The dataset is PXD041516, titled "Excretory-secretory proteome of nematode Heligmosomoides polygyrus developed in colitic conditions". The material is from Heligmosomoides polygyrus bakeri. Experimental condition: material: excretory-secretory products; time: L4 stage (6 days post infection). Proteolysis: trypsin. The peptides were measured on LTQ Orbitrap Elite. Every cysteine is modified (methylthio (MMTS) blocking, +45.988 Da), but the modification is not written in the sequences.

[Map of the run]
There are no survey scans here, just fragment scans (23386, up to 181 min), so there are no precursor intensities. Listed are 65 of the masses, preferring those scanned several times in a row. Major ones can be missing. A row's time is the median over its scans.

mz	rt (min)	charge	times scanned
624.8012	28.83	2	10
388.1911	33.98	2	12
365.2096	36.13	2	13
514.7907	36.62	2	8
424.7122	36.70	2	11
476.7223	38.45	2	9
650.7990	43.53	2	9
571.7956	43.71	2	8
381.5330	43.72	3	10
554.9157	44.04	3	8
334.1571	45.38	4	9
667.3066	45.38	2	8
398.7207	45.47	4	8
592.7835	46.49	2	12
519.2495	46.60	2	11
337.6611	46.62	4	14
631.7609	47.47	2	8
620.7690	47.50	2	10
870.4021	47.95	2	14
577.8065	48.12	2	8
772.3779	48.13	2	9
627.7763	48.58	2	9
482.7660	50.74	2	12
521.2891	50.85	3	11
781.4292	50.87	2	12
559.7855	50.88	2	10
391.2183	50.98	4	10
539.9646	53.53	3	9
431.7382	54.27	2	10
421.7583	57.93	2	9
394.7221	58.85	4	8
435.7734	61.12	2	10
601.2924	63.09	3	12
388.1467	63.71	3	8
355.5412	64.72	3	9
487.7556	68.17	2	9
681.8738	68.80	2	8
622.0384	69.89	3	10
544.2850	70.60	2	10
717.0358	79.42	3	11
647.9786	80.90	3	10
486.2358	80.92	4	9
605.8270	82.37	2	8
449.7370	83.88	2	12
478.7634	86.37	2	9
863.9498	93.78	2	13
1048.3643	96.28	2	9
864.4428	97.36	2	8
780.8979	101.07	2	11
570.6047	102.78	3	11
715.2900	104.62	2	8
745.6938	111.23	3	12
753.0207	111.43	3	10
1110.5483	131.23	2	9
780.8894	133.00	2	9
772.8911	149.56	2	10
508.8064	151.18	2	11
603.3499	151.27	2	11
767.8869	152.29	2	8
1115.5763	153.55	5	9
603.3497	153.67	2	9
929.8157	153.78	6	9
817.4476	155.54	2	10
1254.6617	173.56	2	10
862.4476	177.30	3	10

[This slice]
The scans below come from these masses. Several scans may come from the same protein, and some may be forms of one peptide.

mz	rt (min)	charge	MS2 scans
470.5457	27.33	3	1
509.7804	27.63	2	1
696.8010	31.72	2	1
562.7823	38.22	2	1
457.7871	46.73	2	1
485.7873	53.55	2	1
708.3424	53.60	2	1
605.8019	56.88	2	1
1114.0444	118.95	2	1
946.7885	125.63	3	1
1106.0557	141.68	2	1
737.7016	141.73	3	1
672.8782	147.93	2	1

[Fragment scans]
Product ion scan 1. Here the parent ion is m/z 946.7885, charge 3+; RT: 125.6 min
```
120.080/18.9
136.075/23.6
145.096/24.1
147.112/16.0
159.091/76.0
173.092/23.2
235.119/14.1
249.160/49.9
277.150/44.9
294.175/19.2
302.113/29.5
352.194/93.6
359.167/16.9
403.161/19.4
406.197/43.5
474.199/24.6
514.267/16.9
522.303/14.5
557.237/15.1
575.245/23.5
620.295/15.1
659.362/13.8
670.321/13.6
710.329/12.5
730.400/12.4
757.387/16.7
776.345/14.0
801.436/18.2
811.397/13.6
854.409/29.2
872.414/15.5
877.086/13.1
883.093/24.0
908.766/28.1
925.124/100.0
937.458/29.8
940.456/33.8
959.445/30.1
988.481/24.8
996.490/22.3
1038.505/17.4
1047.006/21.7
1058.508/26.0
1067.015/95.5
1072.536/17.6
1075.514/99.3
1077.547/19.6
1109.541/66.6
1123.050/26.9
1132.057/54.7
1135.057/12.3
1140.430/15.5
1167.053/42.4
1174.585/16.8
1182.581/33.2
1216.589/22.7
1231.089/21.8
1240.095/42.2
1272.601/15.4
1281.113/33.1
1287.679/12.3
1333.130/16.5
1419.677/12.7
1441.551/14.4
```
Explained peaks: 925.12 precursor-CH4SO 3+ | 1109.54 y19 2+ | 249.16 a2 | 277.15 b2 | 406.20 b3 | 1167.05 y20 2+ | 940.46 precursor-H2O 3+ | 1281.11 y22 2+ | 959.45 y8 | 854.41 y7-H2O | 908.77 y23 3+ | 136.08 imm(Y) | 1216.59 y21 2+ | 1077.55 y19-CH4SO 2+ | 120.08 imm(F) | 1072.54 y9 | 514.27 y4 | 1174.59 b10 | 757.39 y6 | 147.11 y1 | 872.41 y7 | 1272.60 b22 2+ | 620.30 b5 | 811.40 y21 3+ | 710.33 y12 2+ | 1135.06 y20-CH4SO 2+ | 1287.68 b11
Candidate: LYEVDPLKDTLMAEM[+15.9949]LSDKDGYFK selected as M+1 (75%) / LYEVDPLKDTLM[+15.9949]AEMLSDKDGYFK selected as M+1 (15%)
The doubt is over which residue is modified.
Source protein: Transthyretin-like family protein (HPBE_LOCUS18023, A0A183G854)

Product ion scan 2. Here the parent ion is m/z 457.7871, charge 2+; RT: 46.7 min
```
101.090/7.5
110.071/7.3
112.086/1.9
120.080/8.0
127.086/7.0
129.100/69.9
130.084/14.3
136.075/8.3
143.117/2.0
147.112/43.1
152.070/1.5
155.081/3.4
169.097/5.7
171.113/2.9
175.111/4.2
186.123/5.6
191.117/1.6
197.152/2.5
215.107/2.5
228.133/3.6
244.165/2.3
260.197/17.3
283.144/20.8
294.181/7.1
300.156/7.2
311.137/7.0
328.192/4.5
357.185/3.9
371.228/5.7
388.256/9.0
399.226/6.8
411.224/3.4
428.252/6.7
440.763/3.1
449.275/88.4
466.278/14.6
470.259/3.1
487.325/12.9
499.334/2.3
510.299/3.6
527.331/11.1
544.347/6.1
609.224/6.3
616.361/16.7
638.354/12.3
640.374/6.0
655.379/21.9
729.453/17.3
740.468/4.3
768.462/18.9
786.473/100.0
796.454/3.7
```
Explained peaks: 786.47 y7 | 449.28 precursor-NH3 2+ | 147.11 y1 | 655.38 b6 | 768.46 b7 | 729.45 y6 | 260.20 y2 | 616.36 y5 | 130.08 y1-NH3 | 487.33 y4 | 638.35 b6-NH3 | 388.26 y3 | 300.16 internal GLE | 399.23 internal GLEV | 428.25 b4 | 169.10 b2-NH3 | 371.23 y3-NH3 | 186.12 b2 | 328.19 b6 2+ | 740.47 a7 | 510.30 b5-NH3 | 228.13 internal VQ | 411.22 b4-NH3 | 470.26 internal LEVQ | 171.11 internal GL | 244.17 y4 2+ | 143.12 internal GL-CO
Candidate: KGLEVQIK (99%)
Source protein: Myosin-3 (HPBE_LOCUS11362, A0A183FTG3)

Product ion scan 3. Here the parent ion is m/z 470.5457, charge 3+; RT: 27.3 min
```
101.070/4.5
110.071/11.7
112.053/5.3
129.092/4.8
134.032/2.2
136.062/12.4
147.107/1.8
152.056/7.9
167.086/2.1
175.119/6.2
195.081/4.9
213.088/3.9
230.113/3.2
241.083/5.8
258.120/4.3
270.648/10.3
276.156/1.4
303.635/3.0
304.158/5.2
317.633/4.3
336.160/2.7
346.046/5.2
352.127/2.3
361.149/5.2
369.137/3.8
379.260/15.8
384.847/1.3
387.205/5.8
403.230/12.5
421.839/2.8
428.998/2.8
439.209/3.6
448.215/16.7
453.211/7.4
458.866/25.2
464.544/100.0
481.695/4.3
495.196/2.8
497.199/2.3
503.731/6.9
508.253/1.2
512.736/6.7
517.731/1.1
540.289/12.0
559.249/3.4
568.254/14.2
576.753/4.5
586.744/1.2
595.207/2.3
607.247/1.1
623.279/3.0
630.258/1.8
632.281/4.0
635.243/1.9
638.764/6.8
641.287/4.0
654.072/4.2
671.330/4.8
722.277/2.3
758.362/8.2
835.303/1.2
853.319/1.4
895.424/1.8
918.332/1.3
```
Explained peaks: 464.54 precursor-H2O 3+ | 448.22 y7 2+ | 568.25 y9-NH3 2+ | 403.23 y3 | 540.29 y4 | 110.07 imm(H) | 270.65 y4 2+ | 758.36 y6 | 503.73 y8-H2O 2+ | 512.74 y8 2+ | 175.12 y1 | 241.08 b2-NH3 | 361.15 b6-H2O 2+ | 304.16 y2 | 671.33 y5 | 101.07 a1 | 317.63 b5-H2O 2+ | 632.28 y10-H2O 2+ | 641.29 y10 2+ | 369.14 b3-NH3 | 439.21 y7-H2O 2+ | 230.11 a2 | 495.20 b8-H2O 2+ | 497.20 b4-H2O | 722.28 b6-NH3 | 635.24 b5-NH3 | 895.42 y7 | 853.32 b7-NH3 | 384.85 y9 3+
Candidate: QEQEHSMHVER (99%)
Source protein: Myosin-3 (HPBE_LOCUS11362, A0A183FTG3)

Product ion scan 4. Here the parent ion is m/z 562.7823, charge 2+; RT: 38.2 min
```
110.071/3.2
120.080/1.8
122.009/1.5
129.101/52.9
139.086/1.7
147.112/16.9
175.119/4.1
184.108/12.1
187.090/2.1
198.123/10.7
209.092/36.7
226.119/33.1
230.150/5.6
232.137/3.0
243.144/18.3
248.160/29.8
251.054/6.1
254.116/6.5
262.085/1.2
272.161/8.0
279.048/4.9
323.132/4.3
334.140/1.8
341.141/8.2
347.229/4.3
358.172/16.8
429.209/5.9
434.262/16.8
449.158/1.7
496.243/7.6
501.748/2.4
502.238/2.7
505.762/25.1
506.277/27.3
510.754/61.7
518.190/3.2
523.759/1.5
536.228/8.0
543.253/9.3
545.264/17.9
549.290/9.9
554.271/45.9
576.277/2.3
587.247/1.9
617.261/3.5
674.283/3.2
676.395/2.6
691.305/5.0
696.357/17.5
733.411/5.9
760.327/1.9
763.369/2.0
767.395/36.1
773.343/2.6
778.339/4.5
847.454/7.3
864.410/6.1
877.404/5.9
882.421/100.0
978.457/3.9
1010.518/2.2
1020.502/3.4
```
Explained peaks: 882.42 y8 | 129.10 y1-H2O | 554.27 precursor-NH3 2+ | 767.40 y7 | 226.12 b2-NH3 | 248.16 y2 | 505.76 y9 2+ | 243.14 b2 | 696.36 y6 | 147.11 y1 | 434.26 y4 | 358.17 b3 | 549.29 y5 | 864.41 y8-H2O | 877.40 b8 | 429.21 b4 | 230.15 y2-H2O | 691.31 b6 | 778.34 b7 | 347.23 y3 | 978.46 b9 | 674.28 b6-NH3 | 576.28 b5 | 1010.52 y9 | 760.33 b7-H2O | 120.08 imm(F) | 334.14 internal DAF
Candidate: NKDAFDSVTK (99%)
Source protein: Lipocln_cytosolic_FA-bd_dom domain-containing protein (HPBE_LOCUS2294, A0A183F801)

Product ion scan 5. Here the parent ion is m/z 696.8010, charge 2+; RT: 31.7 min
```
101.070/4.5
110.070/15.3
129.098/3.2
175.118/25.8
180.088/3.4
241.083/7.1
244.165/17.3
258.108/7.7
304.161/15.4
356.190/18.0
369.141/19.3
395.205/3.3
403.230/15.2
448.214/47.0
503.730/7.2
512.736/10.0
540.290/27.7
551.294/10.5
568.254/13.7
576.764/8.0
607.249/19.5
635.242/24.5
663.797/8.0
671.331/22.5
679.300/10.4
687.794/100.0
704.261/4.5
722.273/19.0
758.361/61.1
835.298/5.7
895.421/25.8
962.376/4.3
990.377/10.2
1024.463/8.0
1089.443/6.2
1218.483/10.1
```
Compared with scan 3, this peptide measures about 17.03 Da lighter. The peaks in common include that scan's y2, y3, y4, y5, y6, y7, y7 2+ and y8 2+.
Explained peaks: 687.79 precursor-H2O 2+ | 758.36 y6 | 448.21 y7 2+ | 540.29 y4 | 895.42 y7 | 175.12 y1 | 635.24 b5 | 671.33 y5 | 607.25 a5 | 369.14 b3 | 722.27 b6 | 304.16 y2 | 110.07 imm(H) | 403.23 y3 | 568.25 y9-NH3 2+ | 990.38 b8 | 1218.48 b10 | 512.74 y8 2+ | 576.76 y9 2+ | 1024.46 y8 | 258.11 internal EQ | 503.73 y8-H2O 2+ | 241.08 b2 | 1089.44 b9 | 835.30 b7-H2O | 101.07 imm(Q) | 704.26 b6-H2O | 962.38 a8
Candidate: [-17.0265]-QEQEHSMHVER (99%)
Source protein: Myosin-3 (HPBE_LOCUS11362, A0A183FTG3)

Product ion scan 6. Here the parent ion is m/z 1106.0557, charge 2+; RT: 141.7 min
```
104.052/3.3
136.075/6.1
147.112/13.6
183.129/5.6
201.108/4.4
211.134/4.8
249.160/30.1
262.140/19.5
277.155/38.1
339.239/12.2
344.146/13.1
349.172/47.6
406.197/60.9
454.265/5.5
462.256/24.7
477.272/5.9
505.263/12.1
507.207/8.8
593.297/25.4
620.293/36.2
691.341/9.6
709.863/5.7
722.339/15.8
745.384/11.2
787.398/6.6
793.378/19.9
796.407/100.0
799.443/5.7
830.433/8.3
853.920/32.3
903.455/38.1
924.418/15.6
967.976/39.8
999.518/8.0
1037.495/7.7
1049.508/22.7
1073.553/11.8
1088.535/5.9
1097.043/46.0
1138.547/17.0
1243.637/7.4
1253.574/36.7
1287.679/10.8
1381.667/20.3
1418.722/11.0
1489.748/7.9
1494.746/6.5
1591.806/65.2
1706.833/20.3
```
Explained peaks: 796.41 y14 2+ | 1591.81 y14 | 406.20 b3 | 349.17 y3 | 1097.04 precursor-H2O 2+ | 967.98 y17 2+ | 277.16 b2 | 903.46 y16 2+ | 1253.57 y11 | 620.29 b5 | 853.92 y15 2+ | 249.16 a2 | 593.30 y5 | 462.26 y4 | 1049.51 y18 2+ | 1706.83 y15 | 1381.67 y12 | 793.38 y7 | 262.14 y2 | 1138.55 y10 | 722.34 y6 | 924.42 y8 | 147.11 y1 | 344.15 internal EVD | 339.24 internal PLK | 505.26 b4 | 1073.55 b9 | 745.38 b13 2+ | 1418.72 b12 | 1287.68 b11 | 691.34 y12 2+ | 507.21 internal YEVD | 830.43 b7 | 1489.75 b13 | 1037.50 y9 | 787.40 y14-H2O 2+ | 1494.75 y13 | 136.08 imm(Y) | 477.27 a4 | 709.86 b12 2+ | 454.27 internal DPLK | 104.05 imm(M)
Candidate: LYEVDPLKDTLMAEMLSDK (90%)
Source protein: Transthyretin-like family protein (HPBE_LOCUS18023, A0A183G854)

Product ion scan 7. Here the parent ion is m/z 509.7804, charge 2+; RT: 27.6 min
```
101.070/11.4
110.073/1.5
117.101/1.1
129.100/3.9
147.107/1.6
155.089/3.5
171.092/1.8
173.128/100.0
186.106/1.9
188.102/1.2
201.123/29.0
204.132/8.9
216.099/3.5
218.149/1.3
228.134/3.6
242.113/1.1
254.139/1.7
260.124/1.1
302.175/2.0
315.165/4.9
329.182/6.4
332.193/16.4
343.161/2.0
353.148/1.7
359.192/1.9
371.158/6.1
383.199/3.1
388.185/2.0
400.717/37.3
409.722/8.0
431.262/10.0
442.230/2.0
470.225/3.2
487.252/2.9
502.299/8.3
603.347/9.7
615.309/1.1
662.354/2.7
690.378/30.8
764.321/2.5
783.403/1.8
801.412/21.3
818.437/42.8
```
Explained peaks: 173.13 a2 | 818.44 y8 | 400.72 y8-H2O 2+ | 690.38 y7 | 201.12 b2 | 801.41 y8-NH3 | 332.19 y3 | 101.07 imm(Q) | 431.26 y4 | 603.35 y6 | 204.13 y2 | 502.30 y5 | 409.72 y8 2+ | 329.18 b3 | 315.17 y3-NH3 | 228.13 internal VQ | 216.10 internal QS | 302.18 y6 2+ | 388.19 internal QSTA | 359.19 internal STAV | 188.10 internal QS-CO | 242.11 internal STA-H2O | 260.12 internal STA
Candidate: TVQSTAVQGK (99%)
Source protein: Transthyretin-like family protein (HPBE_LOCUS18023, A0A183G854)

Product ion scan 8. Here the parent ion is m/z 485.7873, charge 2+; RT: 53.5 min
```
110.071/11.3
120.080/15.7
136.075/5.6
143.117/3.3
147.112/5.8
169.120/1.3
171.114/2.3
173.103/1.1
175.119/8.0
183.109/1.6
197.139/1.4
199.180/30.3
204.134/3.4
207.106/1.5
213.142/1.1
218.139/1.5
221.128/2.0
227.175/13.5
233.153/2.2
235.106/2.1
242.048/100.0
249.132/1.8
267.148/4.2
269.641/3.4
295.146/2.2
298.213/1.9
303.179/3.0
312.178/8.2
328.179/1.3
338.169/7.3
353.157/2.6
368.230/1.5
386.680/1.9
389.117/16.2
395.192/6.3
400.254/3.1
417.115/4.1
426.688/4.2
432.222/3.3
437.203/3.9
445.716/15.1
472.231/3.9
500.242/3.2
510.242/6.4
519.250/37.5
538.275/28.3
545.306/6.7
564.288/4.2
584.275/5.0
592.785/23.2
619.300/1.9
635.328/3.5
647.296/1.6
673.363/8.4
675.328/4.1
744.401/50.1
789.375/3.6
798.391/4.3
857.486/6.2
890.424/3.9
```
Explained peaks: 744.40 y6 | 199.18 a2 | 227.18 b2 | 673.36 y5 | 175.12 y1 | 545.31 y4 | 857.49 y7 | 432.22 y3 | 303.18 y2 | 298.21 b3 | 328.18 y5-H2O 2+
Candidate: IIAQLEQR (99%)
Source protein: Myosin-3 (HPBE_LOCUS11362, A0A183FTG3)

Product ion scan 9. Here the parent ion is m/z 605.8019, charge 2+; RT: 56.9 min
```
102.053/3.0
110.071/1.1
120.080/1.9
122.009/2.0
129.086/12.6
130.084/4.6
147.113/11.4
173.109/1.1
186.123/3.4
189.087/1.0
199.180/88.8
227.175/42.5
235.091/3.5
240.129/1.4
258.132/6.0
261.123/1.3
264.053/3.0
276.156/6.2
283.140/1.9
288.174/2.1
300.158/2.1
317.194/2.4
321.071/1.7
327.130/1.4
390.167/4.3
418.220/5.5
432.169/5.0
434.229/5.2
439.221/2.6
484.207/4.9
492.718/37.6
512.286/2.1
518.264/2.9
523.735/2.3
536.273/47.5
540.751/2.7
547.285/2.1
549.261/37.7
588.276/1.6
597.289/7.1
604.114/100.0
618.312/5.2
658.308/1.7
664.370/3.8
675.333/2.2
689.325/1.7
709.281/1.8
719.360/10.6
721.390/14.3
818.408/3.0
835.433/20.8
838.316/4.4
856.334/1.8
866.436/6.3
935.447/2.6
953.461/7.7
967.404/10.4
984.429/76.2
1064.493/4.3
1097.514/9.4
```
Explained peaks: 199.18 a2 | 984.43 y8 | 536.27 y4 | 227.18 b2 | 549.26 y9 2+ | 492.72 y8 2+ | 835.43 y7 | 721.39 y6 | 147.11 y1 | 967.40 y8-NH3 | 1097.51 y9 | 597.29 precursor-NH3 2+ | 276.16 y2 | 418.22 y7 2+ | 484.21 y8-NH3 2+ | 130.08 y1-NH3 | 390.17 internal PYE | 1064.49 b9 | 664.37 y5 | 186.12 internal GK | 818.41 y7-NH3 | 518.26 y4-H2O | 540.75 y9-NH3 2+ | 935.45 b8 | 439.22 y3 | 675.33 b6 | 658.31 b6-NH3 | 321.07 internal CNG | 261.12 internal PY
Candidate: LLCNGKPYEK (99%)
Source protein: Transthyretin-like family protein (HPBE_LOCUS18023, A0A183G854)

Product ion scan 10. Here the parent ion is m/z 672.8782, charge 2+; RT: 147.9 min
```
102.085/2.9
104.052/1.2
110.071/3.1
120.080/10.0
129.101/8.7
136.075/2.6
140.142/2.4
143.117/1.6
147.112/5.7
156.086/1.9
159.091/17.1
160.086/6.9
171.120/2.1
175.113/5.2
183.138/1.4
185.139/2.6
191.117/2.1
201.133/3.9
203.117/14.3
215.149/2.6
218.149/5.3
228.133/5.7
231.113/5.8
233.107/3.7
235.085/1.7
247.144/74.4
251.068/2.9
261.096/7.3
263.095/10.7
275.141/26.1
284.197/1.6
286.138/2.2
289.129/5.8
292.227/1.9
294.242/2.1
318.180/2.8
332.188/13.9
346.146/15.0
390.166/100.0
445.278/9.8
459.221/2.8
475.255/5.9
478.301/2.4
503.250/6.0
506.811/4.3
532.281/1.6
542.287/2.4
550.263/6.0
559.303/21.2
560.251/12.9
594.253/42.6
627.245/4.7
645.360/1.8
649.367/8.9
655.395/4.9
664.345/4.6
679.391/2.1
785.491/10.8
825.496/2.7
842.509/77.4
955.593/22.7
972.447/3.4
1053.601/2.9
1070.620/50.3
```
Explained peaks: 390.17 b3 | 842.51 y8 | 247.14 a2 | 1070.62 y10 | 275.14 b2 | 955.59 y9 | 332.19 y3 | 785.49 y7 | 120.08 imm(F) | 445.28 y4 | 129.10 y1-H2O | 503.25 b4 | 475.26 a4 | 228.13 internal LN | 147.11 y1 | 218.15 y2 | 1053.60 y10-NH3 | 478.30 y9 2+ | 542.29 y5-NH3 | 286.14 internal DIG | 284.20 internal IGI
Candidate: [+26.0157]-TFDIGILNLNAK (75%)
Source protein: Transthyretin-like family protein (HPBE_LOCUS18023, A0A183G854), if the peptide is right

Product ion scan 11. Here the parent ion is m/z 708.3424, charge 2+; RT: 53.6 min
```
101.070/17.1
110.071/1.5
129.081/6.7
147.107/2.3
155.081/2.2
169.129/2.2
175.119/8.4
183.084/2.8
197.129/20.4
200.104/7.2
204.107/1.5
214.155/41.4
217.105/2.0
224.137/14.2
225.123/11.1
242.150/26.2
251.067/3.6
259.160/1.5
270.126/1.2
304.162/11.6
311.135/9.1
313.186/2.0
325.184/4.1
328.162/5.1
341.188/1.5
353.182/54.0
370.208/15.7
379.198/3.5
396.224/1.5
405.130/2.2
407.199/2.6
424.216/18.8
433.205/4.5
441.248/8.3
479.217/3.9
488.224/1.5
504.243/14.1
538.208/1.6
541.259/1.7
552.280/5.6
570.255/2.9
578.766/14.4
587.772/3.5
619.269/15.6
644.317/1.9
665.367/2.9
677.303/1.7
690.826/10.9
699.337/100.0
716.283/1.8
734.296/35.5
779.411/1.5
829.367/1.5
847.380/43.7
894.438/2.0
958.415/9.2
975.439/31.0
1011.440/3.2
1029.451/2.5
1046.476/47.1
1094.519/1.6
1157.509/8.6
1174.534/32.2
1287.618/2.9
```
Explained peaks: 699.34 precursor-H2O 2+ | 353.18 b3-NH3 | 1046.48 y9 | 847.38 y7 | 214.16 a2 | 734.30 y6 | 1174.53 y10 | 975.44 y8 | 242.15 b2 | 424.22 b4-NH3 | 101.07 a1 | 370.21 b3 | 619.27 y5 | 578.77 y10-H2O 2+ | 224.14 b2-H2O | 504.24 y4 | 304.16 y2 | 225.12 b2-NH3 | 958.42 y8-NH3 | 1157.51 y10-NH3 | 175.12 y1 | 441.25 b4 | 200.10 internal QA | 552.28 b5-NH3 | 328.16 internal QAQ | 433.21 y3 | 479.22 y8-H2O 2+ | 587.77 y10 2+ | 665.37 b6-NH3 | 1287.62 y11 | 1029.45 y9-NH3 | 313.19 internal LQA | 894.44 b8-H2O | 644.32 y11 2+ | 716.28 y6-H2O | 1094.52 b10-H2O | 488.22 y8 2+ | 779.41 b7-H2O | 829.37 y7-H2O
Candidate: QLQAQLDDAEER (99%)
Source protein: Myosin-3 (HPBE_LOCUS11362, A0A183FTG3)

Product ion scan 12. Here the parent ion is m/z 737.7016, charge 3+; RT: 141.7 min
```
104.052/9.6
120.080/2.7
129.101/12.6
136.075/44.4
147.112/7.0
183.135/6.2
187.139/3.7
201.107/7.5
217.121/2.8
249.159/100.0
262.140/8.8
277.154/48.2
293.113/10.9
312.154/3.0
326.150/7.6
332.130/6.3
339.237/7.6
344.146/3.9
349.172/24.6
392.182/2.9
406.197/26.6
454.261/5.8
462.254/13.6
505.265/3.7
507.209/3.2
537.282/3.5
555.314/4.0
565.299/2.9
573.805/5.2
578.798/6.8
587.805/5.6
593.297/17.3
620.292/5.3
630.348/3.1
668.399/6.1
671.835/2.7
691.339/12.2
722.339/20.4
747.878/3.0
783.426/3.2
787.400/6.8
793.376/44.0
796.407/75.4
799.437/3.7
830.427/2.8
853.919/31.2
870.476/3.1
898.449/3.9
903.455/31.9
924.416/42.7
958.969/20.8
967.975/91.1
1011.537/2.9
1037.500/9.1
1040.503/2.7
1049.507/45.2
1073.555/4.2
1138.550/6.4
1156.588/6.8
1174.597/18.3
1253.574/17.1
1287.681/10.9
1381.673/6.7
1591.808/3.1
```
Same neutral mass as scan 6, at another charge and at about the same time. Recurring here: scan 6's y12, y12 2+, y14, y14 2+, y15 2+, y16 2+, y17 2+ and y18 2+.
Explained peaks: 249.16 a2 | 967.98 y17 2+ | 796.41 y14 2+ | 277.15 b2 | 1049.51 y18 2+ | 136.08 imm(Y) | 793.38 y7 | 924.42 y8 | 903.46 y16 2+ | 853.92 y15 2+ | 406.20 b3 | 349.17 y3 | 958.97 y17-H2O 2+ | 722.34 y6 | 1174.60 b10 | 593.30 y5 | 1253.57 y11 | 462.25 y4 | 129.10 y1-H2O | 691.34 y12 2+ | 293.11 internal YE | 1287.68 b11 | 104.05 imm(M) | 1037.50 y9 | 262.14 y2 | 339.24 internal PLK | 147.11 y1 | 787.40 y14-H2O 2+ | 578.80 b10-H2O 2+ | 1156.59 b10-H2O | 1381.67 y12 | 1138.55 y10 | 332.13 internal MAE | 668.40 internal PLKDTL | 587.81 b10 2+ | 620.29 b5 | 1073.56 b9 | 555.31 internal PLKDT | 344.15 internal EVD | 505.27 b4 | 537.28 b9 2+ | 507.21 internal YEVD | 1591.81 y14 | 312.15 internal VDP | 747.88 y13 2+ | 392.18 internal YEV | 830.43 b7 | 1040.50 y18-H2O 2+
Candidate: LYEVDPLKDTLMAEMLSDK (99%)
Source protein: Transthyretin-like family protein (HPBE_LOCUS18023, A0A183G854)

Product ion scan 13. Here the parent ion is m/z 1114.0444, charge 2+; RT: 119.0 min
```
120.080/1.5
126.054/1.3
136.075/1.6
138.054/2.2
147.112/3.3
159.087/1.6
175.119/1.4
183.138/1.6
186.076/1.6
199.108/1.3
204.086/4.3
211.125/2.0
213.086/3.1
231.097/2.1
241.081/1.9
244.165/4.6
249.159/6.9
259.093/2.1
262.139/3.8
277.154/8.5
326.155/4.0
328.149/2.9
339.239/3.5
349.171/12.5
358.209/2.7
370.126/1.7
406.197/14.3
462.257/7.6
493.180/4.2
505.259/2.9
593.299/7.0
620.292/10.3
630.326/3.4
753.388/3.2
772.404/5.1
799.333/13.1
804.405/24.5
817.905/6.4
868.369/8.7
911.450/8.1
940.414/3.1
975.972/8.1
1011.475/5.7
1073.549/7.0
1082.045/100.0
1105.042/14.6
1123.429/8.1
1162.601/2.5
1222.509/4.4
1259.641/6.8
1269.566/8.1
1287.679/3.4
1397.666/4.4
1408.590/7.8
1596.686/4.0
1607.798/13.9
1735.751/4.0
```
Against scan 6, the neutral mass is about 15.98 Da heavier. The peaks in common include that scan's b5, b9, b11, y1, y2, y3, y4 and y5. Moved by the same mass, divided by the ion's charge: that scan's b13 2+ to 753.39, y8 to 940.41, y11 to 1269.57, y12 to 1397.67, y14 to 1607.80.
Explained peaks: 1082.05 precursor-CH4SO 2+ | 804.41 y14 2+ | 1105.04 precursor-H2O 2+ | 406.20 b3 | 1607.80 y14 | 349.17 y3 | 620.29 b5 | 277.15 b2 | 1269.57 y11 | 975.97 y17 2+ | 911.45 y16 2+ | 462.26 y4 | 593.30 y5 | 1073.55 b9 | 249.16 a2 | 817.91 b14 2+ | 772.40 y14-CH4SO 2+ | 1397.67 y12 | 262.14 y2 | 339.24 internal PLK | 1287.68 b11 | 147.11 y1 | 753.39 b13 2+ | 940.41 y8 | 213.09 internal DP | 505.26 b4 | 136.08 imm(Y)
Candidate: LYEVDPLKDTLM[+15.9949]AEMLSDK (99%)
Source protein: Transthyretin-like family protein (HPBE_LOCUS18023, A0A183G854)

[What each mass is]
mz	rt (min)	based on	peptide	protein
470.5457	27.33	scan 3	QEQEHSMHVER	Myosin-3 (A0A183FTG3)
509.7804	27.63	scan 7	TVQSTAVQGK	Transthyretin-like family protein (A0A183G854)
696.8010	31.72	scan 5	[-17.0265]-QEQEHSMHVER	Myosin-3 (A0A183FTG3)
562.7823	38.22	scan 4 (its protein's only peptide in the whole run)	NKDAFDSVTK	Lipocln_cytosolic_FA-bd_dom domain-containing protein (A0A183F801) (rests on one peptide)
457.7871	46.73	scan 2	KGLEVQIK	Myosin-3 (A0A183FTG3)
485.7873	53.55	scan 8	IIAQLEQR	Myosin-3 (A0A183FTG3)
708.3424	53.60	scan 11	QLQAQLDDAEER	Myosin-3 (A0A183FTG3)
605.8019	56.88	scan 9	LLCNGKPYEK	Transthyretin-like family protein (A0A183G854)
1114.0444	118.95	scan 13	LYEVDPLKDTLM[+15.9949]AEMLSDK	Transthyretin-like family protein (A0A183G854)
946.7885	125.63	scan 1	LYEVDPLKDTLMAEM[+15.9949]LSDKDGYFK selected as M+1 (site uncertain)	Transthyretin-like family protein (A0A183G854)
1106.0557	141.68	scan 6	LYEVDPLKDTLMAEMLSDK	Transthyretin-like family protein (A0A183G854)
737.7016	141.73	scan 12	LYEVDPLKDTLMAEMLSDK	Transthyretin-like family protein (A0A183G854)
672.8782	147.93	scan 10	[+26.0157]-TFDIGILNLNAK (uncertain)	Transthyretin-like family protein (A0A183G854), if the peptide is right

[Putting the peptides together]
- Scans 1, 6, 7, 9, 12 and 13: 4 peptides of Transthyretin-like family protein (HPBE_LOCUS18023, A0A183G854). These scans cover residues 23-42 and 47-70 of its 141 residues. Scan 10 may belong here too.
- Scans 2, 3, 5, 8 and 11: 4 peptides of Myosin-3 (HPBE_LOCUS11362, A0A183FTG3). These scans cover residues 1830-1840, 1843-1850, 1870-1877 and 1957-1968 of its 2017 residues.